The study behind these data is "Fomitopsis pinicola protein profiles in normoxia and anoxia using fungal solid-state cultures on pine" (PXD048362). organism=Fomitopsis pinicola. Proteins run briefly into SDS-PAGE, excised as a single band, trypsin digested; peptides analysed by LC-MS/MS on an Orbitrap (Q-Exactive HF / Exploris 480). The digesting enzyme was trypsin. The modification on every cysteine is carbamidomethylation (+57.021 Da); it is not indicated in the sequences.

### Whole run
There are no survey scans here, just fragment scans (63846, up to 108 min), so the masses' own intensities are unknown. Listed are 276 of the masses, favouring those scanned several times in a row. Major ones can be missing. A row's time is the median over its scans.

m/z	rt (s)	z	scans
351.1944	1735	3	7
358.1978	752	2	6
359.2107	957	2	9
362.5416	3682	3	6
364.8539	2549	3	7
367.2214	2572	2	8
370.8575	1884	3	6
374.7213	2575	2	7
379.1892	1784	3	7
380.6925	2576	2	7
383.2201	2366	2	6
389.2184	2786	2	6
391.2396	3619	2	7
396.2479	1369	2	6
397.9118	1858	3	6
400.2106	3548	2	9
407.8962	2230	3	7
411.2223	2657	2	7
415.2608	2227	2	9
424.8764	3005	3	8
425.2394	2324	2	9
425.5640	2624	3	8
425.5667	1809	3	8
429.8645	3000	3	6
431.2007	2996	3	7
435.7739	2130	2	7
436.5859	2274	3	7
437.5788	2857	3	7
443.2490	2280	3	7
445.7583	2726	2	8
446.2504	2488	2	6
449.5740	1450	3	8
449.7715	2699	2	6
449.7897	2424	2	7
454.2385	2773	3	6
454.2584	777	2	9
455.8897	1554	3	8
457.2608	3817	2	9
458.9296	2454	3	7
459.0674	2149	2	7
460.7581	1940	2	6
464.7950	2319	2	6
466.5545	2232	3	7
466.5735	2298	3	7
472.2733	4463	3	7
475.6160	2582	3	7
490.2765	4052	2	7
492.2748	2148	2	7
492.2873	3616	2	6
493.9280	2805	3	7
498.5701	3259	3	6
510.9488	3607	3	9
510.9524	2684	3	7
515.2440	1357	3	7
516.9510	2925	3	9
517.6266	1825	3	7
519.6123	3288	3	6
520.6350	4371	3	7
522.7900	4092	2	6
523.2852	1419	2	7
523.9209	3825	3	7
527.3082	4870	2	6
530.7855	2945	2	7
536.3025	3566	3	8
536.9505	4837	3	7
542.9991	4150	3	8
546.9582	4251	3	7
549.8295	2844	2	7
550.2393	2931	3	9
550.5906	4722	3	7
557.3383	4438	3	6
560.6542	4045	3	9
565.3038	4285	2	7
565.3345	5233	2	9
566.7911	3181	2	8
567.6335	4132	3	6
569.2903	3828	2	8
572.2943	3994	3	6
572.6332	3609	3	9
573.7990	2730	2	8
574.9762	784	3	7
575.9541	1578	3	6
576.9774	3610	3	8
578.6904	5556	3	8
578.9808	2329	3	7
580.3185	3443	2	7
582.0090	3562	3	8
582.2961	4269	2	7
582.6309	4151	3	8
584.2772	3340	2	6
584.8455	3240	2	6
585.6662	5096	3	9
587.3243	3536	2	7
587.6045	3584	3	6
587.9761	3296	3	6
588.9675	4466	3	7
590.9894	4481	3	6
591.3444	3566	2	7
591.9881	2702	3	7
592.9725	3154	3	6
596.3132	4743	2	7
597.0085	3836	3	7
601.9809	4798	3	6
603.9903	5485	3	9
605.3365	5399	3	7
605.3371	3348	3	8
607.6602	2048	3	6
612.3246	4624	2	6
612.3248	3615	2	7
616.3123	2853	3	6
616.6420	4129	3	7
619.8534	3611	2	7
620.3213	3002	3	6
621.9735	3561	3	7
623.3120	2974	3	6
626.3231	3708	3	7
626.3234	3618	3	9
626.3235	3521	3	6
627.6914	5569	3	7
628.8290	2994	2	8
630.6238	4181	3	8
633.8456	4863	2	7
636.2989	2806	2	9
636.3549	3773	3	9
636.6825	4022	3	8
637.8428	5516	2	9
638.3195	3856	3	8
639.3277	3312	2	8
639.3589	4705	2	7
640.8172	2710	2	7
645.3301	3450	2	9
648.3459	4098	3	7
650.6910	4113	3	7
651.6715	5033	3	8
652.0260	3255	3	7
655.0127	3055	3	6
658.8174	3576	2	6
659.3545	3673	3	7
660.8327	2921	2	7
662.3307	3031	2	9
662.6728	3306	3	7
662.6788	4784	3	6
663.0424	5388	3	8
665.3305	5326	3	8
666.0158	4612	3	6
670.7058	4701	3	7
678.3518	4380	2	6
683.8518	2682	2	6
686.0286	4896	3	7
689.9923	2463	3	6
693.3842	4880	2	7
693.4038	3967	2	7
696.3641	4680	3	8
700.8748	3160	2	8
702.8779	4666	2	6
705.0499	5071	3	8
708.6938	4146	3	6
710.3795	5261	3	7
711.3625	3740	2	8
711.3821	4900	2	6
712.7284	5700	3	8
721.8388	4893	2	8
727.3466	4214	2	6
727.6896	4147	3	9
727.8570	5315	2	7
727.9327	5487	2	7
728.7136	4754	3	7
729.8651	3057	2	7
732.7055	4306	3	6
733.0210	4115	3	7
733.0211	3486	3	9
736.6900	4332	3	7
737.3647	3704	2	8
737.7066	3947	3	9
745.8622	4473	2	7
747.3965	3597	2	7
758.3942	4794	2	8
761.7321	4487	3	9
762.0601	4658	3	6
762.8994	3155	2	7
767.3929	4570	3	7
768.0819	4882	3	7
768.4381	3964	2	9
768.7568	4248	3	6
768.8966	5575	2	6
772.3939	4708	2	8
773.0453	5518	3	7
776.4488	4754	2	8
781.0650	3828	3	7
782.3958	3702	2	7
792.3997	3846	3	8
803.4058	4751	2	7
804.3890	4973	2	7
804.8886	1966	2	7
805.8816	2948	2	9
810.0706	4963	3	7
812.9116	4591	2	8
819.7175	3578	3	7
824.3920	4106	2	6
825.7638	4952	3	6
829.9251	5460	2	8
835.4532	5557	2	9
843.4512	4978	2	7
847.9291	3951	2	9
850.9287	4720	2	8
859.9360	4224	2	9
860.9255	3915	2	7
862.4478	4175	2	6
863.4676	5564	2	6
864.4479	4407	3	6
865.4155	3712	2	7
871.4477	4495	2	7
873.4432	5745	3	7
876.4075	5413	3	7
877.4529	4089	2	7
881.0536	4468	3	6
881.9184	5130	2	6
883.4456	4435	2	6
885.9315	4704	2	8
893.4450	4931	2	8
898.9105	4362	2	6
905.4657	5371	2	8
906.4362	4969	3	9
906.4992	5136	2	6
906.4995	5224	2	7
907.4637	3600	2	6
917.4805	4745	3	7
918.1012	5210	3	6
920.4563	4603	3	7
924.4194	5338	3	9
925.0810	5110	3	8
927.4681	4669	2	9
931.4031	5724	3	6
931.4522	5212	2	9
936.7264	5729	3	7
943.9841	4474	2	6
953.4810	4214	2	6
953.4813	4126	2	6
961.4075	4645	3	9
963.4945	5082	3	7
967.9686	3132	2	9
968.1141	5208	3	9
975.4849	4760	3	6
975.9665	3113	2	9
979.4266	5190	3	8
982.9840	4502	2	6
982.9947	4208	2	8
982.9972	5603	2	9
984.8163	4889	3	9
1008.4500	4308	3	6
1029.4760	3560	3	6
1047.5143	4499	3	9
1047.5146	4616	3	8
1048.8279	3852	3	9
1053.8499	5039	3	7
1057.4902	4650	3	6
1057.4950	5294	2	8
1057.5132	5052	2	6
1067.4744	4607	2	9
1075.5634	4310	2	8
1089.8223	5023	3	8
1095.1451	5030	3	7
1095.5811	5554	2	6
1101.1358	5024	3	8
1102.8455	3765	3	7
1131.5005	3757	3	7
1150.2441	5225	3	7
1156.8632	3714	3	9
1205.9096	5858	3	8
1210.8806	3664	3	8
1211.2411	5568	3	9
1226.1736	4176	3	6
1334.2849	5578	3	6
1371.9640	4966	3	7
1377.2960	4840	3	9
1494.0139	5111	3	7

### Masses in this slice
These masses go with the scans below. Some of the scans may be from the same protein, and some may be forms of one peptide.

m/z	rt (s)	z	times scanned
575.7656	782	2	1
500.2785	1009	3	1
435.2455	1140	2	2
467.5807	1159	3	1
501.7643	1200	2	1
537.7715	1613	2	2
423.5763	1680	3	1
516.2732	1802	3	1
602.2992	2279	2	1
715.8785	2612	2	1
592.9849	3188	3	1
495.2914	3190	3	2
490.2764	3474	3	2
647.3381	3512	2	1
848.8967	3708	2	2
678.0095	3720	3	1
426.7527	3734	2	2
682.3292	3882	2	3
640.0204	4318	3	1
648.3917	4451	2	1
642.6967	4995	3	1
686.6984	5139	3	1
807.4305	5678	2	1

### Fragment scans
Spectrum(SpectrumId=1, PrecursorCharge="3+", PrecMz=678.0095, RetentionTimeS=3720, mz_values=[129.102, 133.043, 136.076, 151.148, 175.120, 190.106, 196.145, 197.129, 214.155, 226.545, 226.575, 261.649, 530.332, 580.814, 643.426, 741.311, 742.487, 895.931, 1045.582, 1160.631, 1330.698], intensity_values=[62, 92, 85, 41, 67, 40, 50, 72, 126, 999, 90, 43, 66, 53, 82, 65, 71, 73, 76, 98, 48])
Assignments: y1 +R = 175.120; y4 +NKL = 530.332; y5 +L = 643.426; y6 +V = 742.487; y9 +STD = 1045.582; y10 +D = 1160.631; y10++ = 580.814; y12 +GL = 1330.698; y16++ = 895.931; b7-H2O = 741.311; a2 = 214.155; imm(C(cam)) = 133.043
Likeliest peptide: QICDNAGLDSTDVLNKLR 0.45 or QICDNAGIDSTDVLNKLR 0.45
Protein: T-complex protein 1 subunit eta (FOMPIDRAFT_1022404, S8EJD8, Fomitopsis schrenkii)

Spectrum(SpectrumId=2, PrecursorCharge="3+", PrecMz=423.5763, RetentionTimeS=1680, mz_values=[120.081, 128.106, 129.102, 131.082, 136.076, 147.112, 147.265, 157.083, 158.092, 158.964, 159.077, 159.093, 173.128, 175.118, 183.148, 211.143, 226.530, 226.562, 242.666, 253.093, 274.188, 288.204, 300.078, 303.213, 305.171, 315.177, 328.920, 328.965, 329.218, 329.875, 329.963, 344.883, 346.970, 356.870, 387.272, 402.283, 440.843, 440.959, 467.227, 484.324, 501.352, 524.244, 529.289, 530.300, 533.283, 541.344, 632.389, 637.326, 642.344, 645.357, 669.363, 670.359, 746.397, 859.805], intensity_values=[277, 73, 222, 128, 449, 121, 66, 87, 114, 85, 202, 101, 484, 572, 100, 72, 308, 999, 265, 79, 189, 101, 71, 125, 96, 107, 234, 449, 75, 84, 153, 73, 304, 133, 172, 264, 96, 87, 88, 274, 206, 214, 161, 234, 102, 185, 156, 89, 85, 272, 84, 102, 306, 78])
Assignments: y1 +R = 175.118; y2 +K = 303.213; y3 +V = 402.283; y4 +V = 501.352; y5 +M = 632.389; y9+++ = 356.870; b5 = 524.244; b6 +I = 637.326; y1-NH3 = 158.092; y4-NH3 = 484.324; y4-NH3++ = 242.666; a2 = 173.128
Likeliest peptide: SLHDAIMVVKR 0.99
Protein: T-complex protein 1 subunit eta (FOMPIDRAFT_1022404, S8EJD8, Fomitopsis schrenkii)

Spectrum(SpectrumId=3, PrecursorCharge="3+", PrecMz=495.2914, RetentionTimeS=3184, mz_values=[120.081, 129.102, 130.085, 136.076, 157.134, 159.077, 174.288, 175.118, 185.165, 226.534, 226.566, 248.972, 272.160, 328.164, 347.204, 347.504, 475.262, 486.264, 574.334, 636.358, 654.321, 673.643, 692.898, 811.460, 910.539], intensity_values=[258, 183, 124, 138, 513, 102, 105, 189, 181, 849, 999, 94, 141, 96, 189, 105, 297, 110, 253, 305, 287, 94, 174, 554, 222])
Assignments: y1 +R = 175.118; y3 +AT = 347.204; y4 +Q = 475.262; y5 +V = 574.334; y11++ = 636.358; y12++ +L = 692.898; b7 = 811.460; b8 +V = 910.539; a2 = 185.165
Likeliest peptide: VLLRVDDVVQATR 0.99
Protein: T-complex protein 1 subunit gamma (FOMPIDRAFT_1024271, S8E3P8, Fomitopsis schrenkii)

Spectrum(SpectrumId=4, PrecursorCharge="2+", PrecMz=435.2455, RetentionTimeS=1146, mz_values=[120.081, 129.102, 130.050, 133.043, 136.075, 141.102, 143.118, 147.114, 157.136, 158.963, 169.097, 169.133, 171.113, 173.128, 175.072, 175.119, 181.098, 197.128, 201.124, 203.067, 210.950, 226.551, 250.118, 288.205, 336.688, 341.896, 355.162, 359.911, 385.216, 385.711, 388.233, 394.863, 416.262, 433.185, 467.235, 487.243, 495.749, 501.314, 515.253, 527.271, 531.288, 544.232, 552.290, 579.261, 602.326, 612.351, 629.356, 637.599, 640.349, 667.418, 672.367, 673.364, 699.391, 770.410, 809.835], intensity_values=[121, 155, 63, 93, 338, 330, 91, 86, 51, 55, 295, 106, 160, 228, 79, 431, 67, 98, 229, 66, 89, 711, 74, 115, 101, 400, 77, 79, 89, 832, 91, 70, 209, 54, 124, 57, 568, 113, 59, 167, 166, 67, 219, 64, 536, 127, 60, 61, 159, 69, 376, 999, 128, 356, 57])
Assignments: y1 +R = 175.119; y3 +LQ = 416.262; y4 +D = 531.288; y5 +A = 602.326; y6 +A = 673.364; y7 +P = 770.410; y7++ = 385.711; b2 +VP = 197.128; a2 = 169.133; PAAD internal = 355.162
Likeliest peptide: VPAADLQR 0.99
Protein: T-complex protein 1 subunit eta (FOMPIDRAFT_1022404, S8EJD8, Fomitopsis schrenkii)

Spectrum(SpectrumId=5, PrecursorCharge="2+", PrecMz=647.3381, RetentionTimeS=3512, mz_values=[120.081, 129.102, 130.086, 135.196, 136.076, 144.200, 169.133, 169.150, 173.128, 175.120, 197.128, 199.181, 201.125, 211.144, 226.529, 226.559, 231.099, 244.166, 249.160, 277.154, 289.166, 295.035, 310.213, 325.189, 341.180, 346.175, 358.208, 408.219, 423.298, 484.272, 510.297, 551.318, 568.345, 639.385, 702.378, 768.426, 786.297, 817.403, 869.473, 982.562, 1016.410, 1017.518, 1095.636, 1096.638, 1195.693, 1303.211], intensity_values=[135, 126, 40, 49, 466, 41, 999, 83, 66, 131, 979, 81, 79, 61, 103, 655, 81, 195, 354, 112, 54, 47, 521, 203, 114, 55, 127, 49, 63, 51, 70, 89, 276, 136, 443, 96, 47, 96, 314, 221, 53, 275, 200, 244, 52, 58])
Assignments: y1 +R = 175.120; y6 = 702.378; y7 +D = 817.403; y9 +SI = 1017.518; b2 +YL = 277.154; b3-H2O = 346.175; a2 = 249.160; imm(Y) = 136.076
Likeliest peptide: YLSIDPSITER 0.90
Protein: Pre-mRNA-splicing factor SYF1 (FOMPIDRAFT_1154552, S8ELE8, Fomitopsis schrenkii)

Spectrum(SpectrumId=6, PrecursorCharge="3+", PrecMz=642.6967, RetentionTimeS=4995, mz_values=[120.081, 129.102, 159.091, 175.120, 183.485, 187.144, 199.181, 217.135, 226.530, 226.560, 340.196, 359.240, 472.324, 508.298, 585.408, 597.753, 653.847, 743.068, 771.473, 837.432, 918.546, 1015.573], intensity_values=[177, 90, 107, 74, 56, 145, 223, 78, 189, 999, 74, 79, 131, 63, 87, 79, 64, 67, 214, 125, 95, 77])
Assignments: y1 +R = 175.120; y3 +LA = 359.240; y4 +I = 472.324; y5 +I = 585.408; y7 +DA = 771.473; y8 +F = 918.546; y9 +P = 1015.573; y9++ = 508.298; imm(F) = 120.081
Likeliest peptide: IAKLDAPDSPFDAIILAR 0.90
Protein: Porphobilinogen deaminase (FOMPIDRAFT_1093440, S8FAZ3, Fomitopsis schrenkii)

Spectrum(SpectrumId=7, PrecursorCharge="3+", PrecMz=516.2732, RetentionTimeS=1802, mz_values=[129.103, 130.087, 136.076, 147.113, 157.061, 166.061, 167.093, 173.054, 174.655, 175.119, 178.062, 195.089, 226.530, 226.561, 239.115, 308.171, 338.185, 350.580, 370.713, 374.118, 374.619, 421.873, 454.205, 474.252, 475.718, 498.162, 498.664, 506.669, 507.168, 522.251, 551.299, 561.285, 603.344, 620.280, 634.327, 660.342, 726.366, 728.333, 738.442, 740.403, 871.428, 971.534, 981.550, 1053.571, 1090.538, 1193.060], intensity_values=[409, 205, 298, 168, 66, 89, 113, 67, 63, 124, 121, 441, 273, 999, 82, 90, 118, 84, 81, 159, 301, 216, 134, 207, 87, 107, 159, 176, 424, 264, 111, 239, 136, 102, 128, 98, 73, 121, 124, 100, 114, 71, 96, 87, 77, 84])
Assignments: y1 +K = 147.113; y6 = 738.442; y9 +GVS = 981.550; b2 +GH = 195.089; b3 +I = 308.171; b10++ = 522.251; y1-H2O = 129.103; y1-NH3 = 130.087; a2 = 167.093
Likeliest peptide: GHIEEGVSPHIIMK 0.90
Protein: T-complex protein 1 subunit eta (FOMPIDRAFT_1022404, S8EJD8, Fomitopsis schrenkii)

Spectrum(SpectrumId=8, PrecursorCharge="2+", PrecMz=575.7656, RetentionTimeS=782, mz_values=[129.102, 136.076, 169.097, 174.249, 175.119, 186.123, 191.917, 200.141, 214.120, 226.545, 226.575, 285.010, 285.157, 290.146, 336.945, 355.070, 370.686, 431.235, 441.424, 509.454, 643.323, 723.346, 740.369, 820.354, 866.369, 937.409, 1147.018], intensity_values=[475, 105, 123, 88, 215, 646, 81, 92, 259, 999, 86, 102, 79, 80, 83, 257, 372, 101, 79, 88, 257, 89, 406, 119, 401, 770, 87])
Assignments: y1 +R = 175.119; y10 = 866.369; y11 +A = 937.409; b2 +NV = 214.120; b3 +A = 285.157; a2 = 186.123; imm(Y) = 136.076
Likeliest peptide: NVAGGGGGGYGER 0.90
Protein: Het-C-domain-containing protein (FOMPIDRAFT_1036725, S8FGR3, Fomitopsis schrenkii)

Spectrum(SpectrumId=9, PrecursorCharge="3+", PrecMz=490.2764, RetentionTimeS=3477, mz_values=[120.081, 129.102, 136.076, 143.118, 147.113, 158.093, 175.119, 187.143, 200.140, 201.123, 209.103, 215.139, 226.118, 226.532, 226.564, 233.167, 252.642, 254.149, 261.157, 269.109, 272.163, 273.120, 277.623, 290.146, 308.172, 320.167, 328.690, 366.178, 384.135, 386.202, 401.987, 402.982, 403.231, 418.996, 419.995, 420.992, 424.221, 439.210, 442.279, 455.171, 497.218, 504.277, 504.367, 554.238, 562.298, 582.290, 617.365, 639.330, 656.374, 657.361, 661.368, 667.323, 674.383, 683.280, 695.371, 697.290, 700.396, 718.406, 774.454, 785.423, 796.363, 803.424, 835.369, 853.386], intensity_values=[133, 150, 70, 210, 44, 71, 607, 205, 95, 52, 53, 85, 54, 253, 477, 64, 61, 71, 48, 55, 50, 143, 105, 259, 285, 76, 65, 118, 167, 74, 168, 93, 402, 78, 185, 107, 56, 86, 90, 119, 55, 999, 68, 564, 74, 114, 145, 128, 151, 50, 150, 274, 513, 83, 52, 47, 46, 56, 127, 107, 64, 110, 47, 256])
Assignments: y1 +K = 147.113; y2 +N = 261.157; y3 +Y = 424.221; y5 +SA = 582.290; y6 +I = 695.371; b3 +DIH = 366.178; b5 +PV = 562.298; b6 +V = 661.368; b7 +I = 774.454; y1-H2O = 129.102; a2 = 201.123; imm(Y) = 136.076
Likeliest peptide: DIHPVVIISAYNK 0.90
Protein: T-complex protein 1 subunit gamma (FOMPIDRAFT_1024271, S8E3P8, Fomitopsis schrenkii)
Apparently also in the isolation window: VAHMDIEGLTLDR, charge 3, m/z 490.59; its peaks: y1 = 175.119; y2 = 290.146; b3 = 308.172; y3 = 403.231; y4 = 504.277; b5 = 554.238; y5 = 617.365; b6 = 667.323; y6 = 674.383; b7 = 796.363; y7 = 803.424; b8 = 853.386

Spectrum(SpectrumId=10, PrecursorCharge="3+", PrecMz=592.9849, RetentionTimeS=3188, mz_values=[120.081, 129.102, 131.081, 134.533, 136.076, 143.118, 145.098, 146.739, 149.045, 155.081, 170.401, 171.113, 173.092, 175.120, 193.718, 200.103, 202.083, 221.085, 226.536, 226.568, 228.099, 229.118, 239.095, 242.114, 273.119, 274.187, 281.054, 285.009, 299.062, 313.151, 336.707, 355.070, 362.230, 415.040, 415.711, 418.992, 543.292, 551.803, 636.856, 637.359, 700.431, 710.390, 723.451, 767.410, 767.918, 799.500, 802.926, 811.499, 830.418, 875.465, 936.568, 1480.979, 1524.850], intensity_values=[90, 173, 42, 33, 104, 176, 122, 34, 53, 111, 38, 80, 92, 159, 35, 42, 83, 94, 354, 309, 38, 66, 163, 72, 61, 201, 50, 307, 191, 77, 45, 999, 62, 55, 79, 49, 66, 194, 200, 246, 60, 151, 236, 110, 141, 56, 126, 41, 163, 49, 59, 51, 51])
Assignments: y1 +R = 175.120; y9++ = 551.803; y11++ +GL = 636.856; y12++ +F = 710.390; y13++ +N = 767.410; y14++ +A = 802.926; b2 +AT = 173.092; y9-NH3++ = 543.292; b2-H2O = 155.081; a2 = 145.098; imm(F) = 120.081; imm(Y) = 136.076; y11++ 13C = 637.359; y13++ 13C = 767.918
Likeliest peptide: ATANFGLPATRPIYER 0.90
Protein: Pre-mRNA-splicing factor SYF1 (FOMPIDRAFT_1154552, S8ELE8, Fomitopsis schrenkii)
Apparently also in the isolation window: SNAQYNYHVVVIDVR, charge 3, m/z 592.97; its peaks: b2 = 202.083; b3 = 273.119; y2 = 274.187; y6 = 700.431; y7 = 799.500; y8 = 936.568

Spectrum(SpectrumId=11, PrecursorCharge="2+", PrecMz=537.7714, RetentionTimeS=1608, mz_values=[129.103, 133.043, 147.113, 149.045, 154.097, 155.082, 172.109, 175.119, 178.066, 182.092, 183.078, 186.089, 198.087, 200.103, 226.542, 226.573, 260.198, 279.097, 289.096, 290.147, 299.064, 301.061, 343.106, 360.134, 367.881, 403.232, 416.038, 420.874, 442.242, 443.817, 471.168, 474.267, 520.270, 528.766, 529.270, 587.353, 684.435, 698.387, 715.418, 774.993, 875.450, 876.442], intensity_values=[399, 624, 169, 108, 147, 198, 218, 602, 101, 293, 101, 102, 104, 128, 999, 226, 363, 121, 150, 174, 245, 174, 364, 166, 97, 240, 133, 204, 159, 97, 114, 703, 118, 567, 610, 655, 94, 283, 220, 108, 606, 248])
Assignments: y1 +R = 175.119; y2 +D = 290.147; y3 +L = 403.232; y4 +A = 474.267; y5 +L = 587.353; y6 +Q = 715.418; y7 +C = 875.450; b2 +QA = 200.103; b3 +C = 360.134; y6-NH3 = 698.387; b2-H2O = 182.092; b2-NH3 = 183.078; b3-NH3 = 343.106; b4-NH3 = 471.168; a2 = 172.109; prec-H2O++ = 528.766; CQ internal = 289.096; imm(C(cam)) = 133.043; prec-H2O++ 13C = 529.270
Likeliest peptide: QACQLALDR 0.99
Protein: T-complex protein 1 subunit eta (FOMPIDRAFT_1022404, S8EJD8, Fomitopsis schrenkii)

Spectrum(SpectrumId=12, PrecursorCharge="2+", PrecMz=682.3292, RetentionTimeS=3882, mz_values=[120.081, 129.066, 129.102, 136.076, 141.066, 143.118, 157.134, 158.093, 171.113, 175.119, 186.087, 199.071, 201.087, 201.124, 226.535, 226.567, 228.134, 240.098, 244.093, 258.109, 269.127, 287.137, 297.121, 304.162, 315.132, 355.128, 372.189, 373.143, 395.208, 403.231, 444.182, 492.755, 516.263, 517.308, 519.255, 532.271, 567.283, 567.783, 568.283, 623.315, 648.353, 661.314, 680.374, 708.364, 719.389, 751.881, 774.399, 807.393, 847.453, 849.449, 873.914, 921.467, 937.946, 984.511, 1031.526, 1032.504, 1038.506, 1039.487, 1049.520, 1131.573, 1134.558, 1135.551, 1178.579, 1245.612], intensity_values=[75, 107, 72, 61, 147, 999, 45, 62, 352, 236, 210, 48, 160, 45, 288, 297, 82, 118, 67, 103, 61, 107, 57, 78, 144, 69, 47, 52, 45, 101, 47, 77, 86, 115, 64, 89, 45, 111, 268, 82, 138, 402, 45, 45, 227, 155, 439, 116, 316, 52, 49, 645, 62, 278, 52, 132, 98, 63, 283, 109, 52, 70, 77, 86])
Assignments: y1 +R = 175.119; y2 +E = 304.162; y3 +V = 403.231; y4 +E = 532.271; y5 +E = 661.314; y6 +I = 774.399; y7 +F = 921.467; y8 +Q = 1049.520; y9 +E = 1178.579; b3 +GGA = 186.087; b4 +E = 315.132; y2-NH3 = 287.137; y8-H2O = 1031.526; y8-NH3 = 1032.504; y8-H2O++ = 516.263; b4-H2O = 297.121; a3 = 158.093; GAE-H2O internal = 240.098; GAE internal = 258.109; imm(F) = 120.081
Likeliest peptide: GGAEQFIEEVER 0.99
Protein: T-complex protein 1 subunit eta (FOMPIDRAFT_1022404, S8EJD8, Fomitopsis schrenkii)

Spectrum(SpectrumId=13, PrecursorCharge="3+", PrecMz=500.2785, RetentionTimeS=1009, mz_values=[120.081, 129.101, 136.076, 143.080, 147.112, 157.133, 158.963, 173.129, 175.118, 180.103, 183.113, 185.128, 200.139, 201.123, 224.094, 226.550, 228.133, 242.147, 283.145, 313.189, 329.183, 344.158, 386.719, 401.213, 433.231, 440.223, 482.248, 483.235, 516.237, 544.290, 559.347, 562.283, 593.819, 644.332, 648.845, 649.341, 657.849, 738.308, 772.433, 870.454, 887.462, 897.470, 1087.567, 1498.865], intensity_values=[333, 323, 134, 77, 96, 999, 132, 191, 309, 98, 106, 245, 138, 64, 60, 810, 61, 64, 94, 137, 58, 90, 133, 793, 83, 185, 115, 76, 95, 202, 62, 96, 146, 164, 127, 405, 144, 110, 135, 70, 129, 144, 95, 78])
Assignments: y1 +R = 175.118; y3 +PE = 401.213; y4 +D = 516.237; y5 +K = 644.332; y6 +K = 772.433; y6++ = 386.719; y7 +D = 887.462; y9 +TV = 1087.567; y9++ = 544.290; y10++ +V = 593.819; y11++ +Q = 657.849; b2 +AI = 185.128; b3 +Q = 313.189; y11-H2O++ = 648.845; y11-NH3++ = 649.341; a2 = 157.133; VT-CO internal = 173.129; VT-H2O internal = 183.113; QV-CO internal = 200.139; VT internal = 201.123; QV internal = 228.133; IQ internal = 242.147; QVT internal = 329.183
Likeliest peptide: AIQVTVDKKDPER 0.99
Protein: T-complex protein 1 subunit eta (FOMPIDRAFT_1022404, S8EJD8, Fomitopsis schrenkii)

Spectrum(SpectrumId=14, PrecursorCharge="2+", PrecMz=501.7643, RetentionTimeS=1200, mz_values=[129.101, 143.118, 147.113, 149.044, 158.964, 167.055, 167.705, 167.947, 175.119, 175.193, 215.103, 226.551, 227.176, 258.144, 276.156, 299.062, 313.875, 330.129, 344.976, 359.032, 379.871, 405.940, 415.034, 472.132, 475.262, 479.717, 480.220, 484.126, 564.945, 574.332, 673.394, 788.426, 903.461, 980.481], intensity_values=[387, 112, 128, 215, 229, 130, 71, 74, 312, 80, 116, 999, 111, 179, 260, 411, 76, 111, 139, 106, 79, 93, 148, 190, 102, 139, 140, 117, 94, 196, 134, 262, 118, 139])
Relative to scan 3, this peptide measures about 481.34 Da lighter. Shared peaks include that scan's y1, y4 and y5. Moved by the same mass: scan 3's b7 to 330.129 (b3 here).
Assignments: y1 +R = 175.119; y4 +QAT = 475.262; y5 +V = 574.332; y6 +V = 673.394; y7 +D = 788.426; y8 +D = 903.461; b2 +VD = 215.103; b3 +D = 330.129
Likeliest peptide: VDDVVQATR 0.99
Protein: T-complex protein 1 subunit gamma (FOMPIDRAFT_1024271, S8E3P8, Fomitopsis schrenkii)

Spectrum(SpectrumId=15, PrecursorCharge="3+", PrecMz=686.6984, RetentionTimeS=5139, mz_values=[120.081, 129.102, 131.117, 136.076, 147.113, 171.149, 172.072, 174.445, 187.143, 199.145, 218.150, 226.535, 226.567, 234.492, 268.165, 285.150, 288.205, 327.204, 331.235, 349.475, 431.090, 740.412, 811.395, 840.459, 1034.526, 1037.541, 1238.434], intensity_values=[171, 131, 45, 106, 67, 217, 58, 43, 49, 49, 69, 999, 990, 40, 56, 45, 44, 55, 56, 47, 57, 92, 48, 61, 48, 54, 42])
Assignments: y1 +K = 147.113; y2 +A = 218.150; y3 +I = 331.235; b2 +VV = 199.145; b3 +Q = 327.204; y1-H2O = 129.102; a2 = 171.149; imm(F) = 120.081; imm(Y) = 136.076
Likeliest peptide: VVQDEDKFELFTIYIAK 0.90
Protein: Pre-mRNA-splicing factor SYF1 (FOMPIDRAFT_1154552, S8ELE8, Fomitopsis schrenkii)

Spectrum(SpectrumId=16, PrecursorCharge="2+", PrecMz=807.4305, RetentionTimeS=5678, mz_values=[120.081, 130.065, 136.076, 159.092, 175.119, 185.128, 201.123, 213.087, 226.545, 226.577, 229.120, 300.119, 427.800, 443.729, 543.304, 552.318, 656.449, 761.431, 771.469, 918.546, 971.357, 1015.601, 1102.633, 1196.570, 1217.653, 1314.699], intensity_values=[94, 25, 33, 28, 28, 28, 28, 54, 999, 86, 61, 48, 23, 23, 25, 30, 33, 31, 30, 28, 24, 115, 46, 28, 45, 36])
Relative to scan 6, the neutral mass is about 312.22 Da lighter. Recurring here: that scan's y1, y7 and y8.
Assignments: y1 +R = 175.119; y6 = 656.449; y7 +D = 771.469; y8 +F = 918.546; y9 +P = 1015.601; y10 +S = 1102.633; y11 +D = 1217.653; y12 +P = 1314.699; b2 +LD = 229.120; y10-NH3++ = 543.304; a2 = 201.123; PDS internal = 300.119; imm(F) = 120.081
Likeliest peptide: LDAPDSPFDAIILAR 0.99
Protein: Porphobilinogen deaminase (FOMPIDRAFT_1093440, S8FAZ3, Fomitopsis schrenkii)

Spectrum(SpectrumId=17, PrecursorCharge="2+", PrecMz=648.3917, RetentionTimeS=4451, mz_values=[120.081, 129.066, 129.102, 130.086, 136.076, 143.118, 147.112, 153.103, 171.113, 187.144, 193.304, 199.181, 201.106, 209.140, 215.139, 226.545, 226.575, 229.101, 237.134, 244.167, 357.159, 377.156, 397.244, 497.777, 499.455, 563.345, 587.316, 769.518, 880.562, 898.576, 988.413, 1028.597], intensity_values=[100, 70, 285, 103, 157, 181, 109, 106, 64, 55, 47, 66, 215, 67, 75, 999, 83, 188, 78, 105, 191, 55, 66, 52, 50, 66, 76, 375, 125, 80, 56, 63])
Assignments: y1 +K = 147.112; y7 = 769.518; y9 +MQ = 1028.597; y10++ +P = 563.345; b2 +GL = 171.113; y1-H2O = 129.102; y1-NH3 = 130.086; y8-NH3 = 880.562; b2-H2O = 153.103; a2 = 143.118; PMQ internal = 357.159; PTVV internal = 397.244
Likeliest peptide: GLPMQPTVVLLK 0.90
Protein: T-complex protein 1 subunit eta (FOMPIDRAFT_1022404, S8EJD8, Fomitopsis schrenkii)

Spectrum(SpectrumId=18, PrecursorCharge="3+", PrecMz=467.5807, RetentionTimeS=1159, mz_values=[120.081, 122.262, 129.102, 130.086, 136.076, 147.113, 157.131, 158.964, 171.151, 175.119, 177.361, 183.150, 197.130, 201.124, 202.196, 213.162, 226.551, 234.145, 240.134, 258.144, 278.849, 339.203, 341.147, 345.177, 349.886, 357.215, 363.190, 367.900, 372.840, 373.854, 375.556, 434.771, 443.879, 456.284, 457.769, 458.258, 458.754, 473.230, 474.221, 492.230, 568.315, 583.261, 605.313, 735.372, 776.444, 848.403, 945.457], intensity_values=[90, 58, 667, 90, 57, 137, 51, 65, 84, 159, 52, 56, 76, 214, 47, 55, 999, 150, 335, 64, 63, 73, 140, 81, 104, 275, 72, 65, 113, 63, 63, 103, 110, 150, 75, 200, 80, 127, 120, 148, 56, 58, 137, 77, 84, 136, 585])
Assignments: y1 +K = 147.113; y2 +S = 234.145; y3 +E = 363.190; y4 +E = 492.230; y5 +I = 605.313; y8 +GGE = 848.403; y9 +P = 945.457; y9++ = 473.230; b3 +VEK = 357.215; b4 +V = 456.284; y1-H2O = 129.102; y1-NH3 = 130.086; y3-H2O = 345.177; y4-H2O = 474.221; b3-H2O = 339.203; a2 = 201.124; PGGE internal = 341.147
Likeliest peptide: VEKVPGGEIEESK 0.99
Protein: T-complex protein 1 subunit gamma (FOMPIDRAFT_1024271, S8E3P8, Fomitopsis schrenkii)

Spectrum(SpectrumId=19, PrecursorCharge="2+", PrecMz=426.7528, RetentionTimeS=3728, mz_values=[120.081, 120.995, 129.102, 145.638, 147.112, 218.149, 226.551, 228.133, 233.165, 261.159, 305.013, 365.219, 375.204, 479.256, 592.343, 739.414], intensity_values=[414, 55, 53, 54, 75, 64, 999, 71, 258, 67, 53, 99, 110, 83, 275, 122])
Assignments: y1 +K = 147.112; y2 +A = 218.149; y3 +F = 365.219; y4 +N = 479.256; y5 +I = 592.343; y6 +F = 739.414; b2 +LF = 261.159; y1-H2O = 129.102; a2 = 233.165; IN internal = 228.133; FIN internal = 375.204; imm(F) = 120.081
Likeliest peptide: LFINFAK 0.99
Protein: Pre-mRNA-splicing factor SYF1 (FOMPIDRAFT_1154552, S8ELE8, Fomitopsis schrenkii)

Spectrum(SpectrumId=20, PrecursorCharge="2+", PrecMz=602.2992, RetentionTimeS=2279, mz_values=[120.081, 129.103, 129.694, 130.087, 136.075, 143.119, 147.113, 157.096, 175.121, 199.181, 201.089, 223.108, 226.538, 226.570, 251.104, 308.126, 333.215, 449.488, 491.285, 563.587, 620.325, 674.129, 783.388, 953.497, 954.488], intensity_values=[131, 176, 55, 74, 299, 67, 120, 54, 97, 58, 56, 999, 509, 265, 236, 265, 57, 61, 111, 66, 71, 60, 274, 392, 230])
Assignments: y1 +K = 147.113; y3 +SV = 333.215; y5 +SA = 491.285; y6 +E = 620.325; y7 +Y = 783.388; y9 +GL = 953.497; b2 +SY = 251.104; b3 +G = 308.126; y1-H2O = 129.103; y1-NH3 = 130.087; a2 = 223.108; imm(Y) = 136.075
Likeliest peptide: SYGLYESASVK 0.99
Protein: T-complex protein 1 subunit gamma (FOMPIDRAFT_1024271, S8E3P8, Fomitopsis schrenkii)

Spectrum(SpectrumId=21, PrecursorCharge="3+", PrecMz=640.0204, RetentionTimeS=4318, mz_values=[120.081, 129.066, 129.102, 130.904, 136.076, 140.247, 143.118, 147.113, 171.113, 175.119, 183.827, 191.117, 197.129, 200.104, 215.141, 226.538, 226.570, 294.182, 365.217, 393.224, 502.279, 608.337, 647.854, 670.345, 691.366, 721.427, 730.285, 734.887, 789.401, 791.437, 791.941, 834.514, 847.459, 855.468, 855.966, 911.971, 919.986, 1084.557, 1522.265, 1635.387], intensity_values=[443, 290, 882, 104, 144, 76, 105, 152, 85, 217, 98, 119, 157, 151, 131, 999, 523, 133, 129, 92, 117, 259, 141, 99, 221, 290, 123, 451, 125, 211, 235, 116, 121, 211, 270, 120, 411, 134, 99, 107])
Assignments: y1 +K = 147.113; y2 +F = 294.182; y3 +A = 365.217; y6 +SGV = 608.337; y7 +I = 721.427; y8 +L = 834.514; b11 = 1084.557; y1-H2O = 129.102; imm(F) = 120.081
Likeliest peptide: KIPGGGMQDSLLISGVAFK 0.90
Protein: T-complex protein 1 subunit eta (FOMPIDRAFT_1022404, S8EJD8, Fomitopsis schrenkii)

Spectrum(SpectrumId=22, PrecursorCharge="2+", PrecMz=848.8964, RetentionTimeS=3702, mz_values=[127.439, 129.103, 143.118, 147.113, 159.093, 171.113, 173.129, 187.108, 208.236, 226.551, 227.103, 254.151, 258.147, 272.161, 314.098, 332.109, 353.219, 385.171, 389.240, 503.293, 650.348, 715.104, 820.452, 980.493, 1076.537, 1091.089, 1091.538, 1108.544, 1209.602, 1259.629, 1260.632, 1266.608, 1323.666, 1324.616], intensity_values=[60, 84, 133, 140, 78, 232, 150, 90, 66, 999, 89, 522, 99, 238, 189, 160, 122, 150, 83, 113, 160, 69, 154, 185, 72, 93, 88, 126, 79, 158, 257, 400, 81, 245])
Assignments: y1 +K = 147.113; y3 +IE = 389.240; y5 +FN = 650.348; y7 +GL = 820.452; y8 +C = 980.493; y9 +Q = 1108.544; y10 +T = 1209.602; y11 +G = 1266.608; b3 +ESD = 332.109; y1-H2O = 129.103; y2-H2O = 258.147; y9-NH3 = 1091.538; b3-H2O = 314.098
Likeliest peptide: ESDVGTQCGLFNIEK 0.99
Protein: T-complex protein 1 subunit gamma (FOMPIDRAFT_1024271, S8E3P8, Fomitopsis schrenkii)

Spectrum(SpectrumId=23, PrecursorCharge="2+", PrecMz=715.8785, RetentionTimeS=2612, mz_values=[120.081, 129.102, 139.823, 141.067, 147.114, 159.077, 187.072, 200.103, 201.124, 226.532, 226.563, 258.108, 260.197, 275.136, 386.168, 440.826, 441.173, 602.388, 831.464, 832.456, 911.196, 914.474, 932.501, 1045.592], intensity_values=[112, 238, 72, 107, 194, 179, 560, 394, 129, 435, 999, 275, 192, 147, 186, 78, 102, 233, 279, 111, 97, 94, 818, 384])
Assignments: y1 +K = 147.114; y2 +L = 260.197; y6 = 602.388; y8 +ND = 831.464; y9 +T = 932.501; y10 +I = 1045.592; b2 +GE = 187.072; b3 +A = 258.108; b4 +Q = 386.168; y1-H2O = 129.102; a2 = 159.077; AQ internal = 200.103
Likeliest peptide: GEAQITNDGATILK 0.99
Protein: T-complex protein 1 subunit eta (FOMPIDRAFT_1022404, S8EJD8, Fomitopsis schrenkii)

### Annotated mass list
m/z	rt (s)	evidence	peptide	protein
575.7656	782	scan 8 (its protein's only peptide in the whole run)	NVAGGGGGGYGER	Het-C-domain-containing protein (S8FGR3) (rests on one peptide)
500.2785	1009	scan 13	AIQVTVDKKDPER	T-complex protein 1 subunit eta (S8EJD8)
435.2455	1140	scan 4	VPAADLQR	T-complex protein 1 subunit eta (S8EJD8)
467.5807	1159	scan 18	VEKVPGGEIEESK	T-complex protein 1 subunit gamma (S8E3P8)
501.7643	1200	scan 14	VDDVVQATR	T-complex protein 1 subunit gamma (S8E3P8)
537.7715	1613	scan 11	QACQLALDR	T-complex protein 1 subunit eta (S8EJD8)
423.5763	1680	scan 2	SLHDAIMVVKR	T-complex protein 1 subunit eta (S8EJD8)
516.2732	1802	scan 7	GHIEEGVSPHIIMK	T-complex protein 1 subunit eta (S8EJD8)
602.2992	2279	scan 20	SYGLYESASVK	T-complex protein 1 subunit gamma (S8E3P8)
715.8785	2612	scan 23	GEAQITNDGATILK	T-complex protein 1 subunit eta (S8EJD8)
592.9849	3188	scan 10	ATANFGLPATRPIYER	Pre-mRNA-splicing factor SYF1 (S8ELE8)
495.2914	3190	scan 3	VLLRVDDVVQATR	T-complex protein 1 subunit gamma (S8E3P8)
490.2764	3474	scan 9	DIHPVVIISAYNK	T-complex protein 1 subunit gamma (S8E3P8)
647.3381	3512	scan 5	YLSIDPSITER	Pre-mRNA-splicing factor SYF1 (S8ELE8)
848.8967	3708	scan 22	ESDVGTQCGLFNIEK	T-complex protein 1 subunit gamma (S8E3P8)
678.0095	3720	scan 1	QICDNAGLDSTDVLNKLR (I or L uncertain)	T-complex protein 1 subunit eta (S8EJD8)
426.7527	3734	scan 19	LFINFAK	Pre-mRNA-splicing factor SYF1 (S8ELE8)
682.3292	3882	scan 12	GGAEQFIEEVER	T-complex protein 1 subunit eta (S8EJD8)
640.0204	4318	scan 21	KIPGGGMQDSLLISGVAFK	T-complex protein 1 subunit eta (S8EJD8)
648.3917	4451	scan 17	GLPMQPTVVLLK	T-complex protein 1 subunit eta (S8EJD8)
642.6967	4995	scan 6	IAKLDAPDSPFDAIILAR	Porphobilinogen deaminase (S8FAZ3)
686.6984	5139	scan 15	VVQDEDKFELFTIYIAK	Pre-mRNA-splicing factor SYF1 (S8ELE8)
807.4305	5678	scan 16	LDAPDSPFDAIILAR	Porphobilinogen deaminase (S8FAZ3)

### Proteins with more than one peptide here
- Scans 1, 2, 4, 7, 11, 12, 13, 17, 21 and 23: 10 peptides of T-complex protein 1 subunit eta (FOMPIDRAFT_1022404, S8EJD8, Fomitopsis schrenkii). These scans cover residues 4-15, 59-72, 115-128, 132-140, 143-155, 205-223, 320-327, 382-404 and 454-471 of its 560 residues.
- Scans 3, 9, 14, 18, 20 and 22: 6 peptides of T-complex protein 1 subunit gamma (FOMPIDRAFT_1024271, S8E3P8, Fomitopsis schrenkii). These scans cover residues 118-130, 203-215, 342-356, 493-503 and 516-528 of its 546 residues.
- Scans 5, 10, 15 and 19: 4 peptides of Pre-mRNA-splicing factor SYF1 (FOMPIDRAFT_1154552, S8ELE8, Fomitopsis schrenkii). These scans cover residues 262-272, 568-574 and 801-833 of its 989 residues.
- Scans 6 and 16: 2 peptides of Porphobilinogen deaminase (FOMPIDRAFT_1093440, S8FAZ3, Fomitopsis schrenkii). These scans cover residues 167-184 of its 340 residues.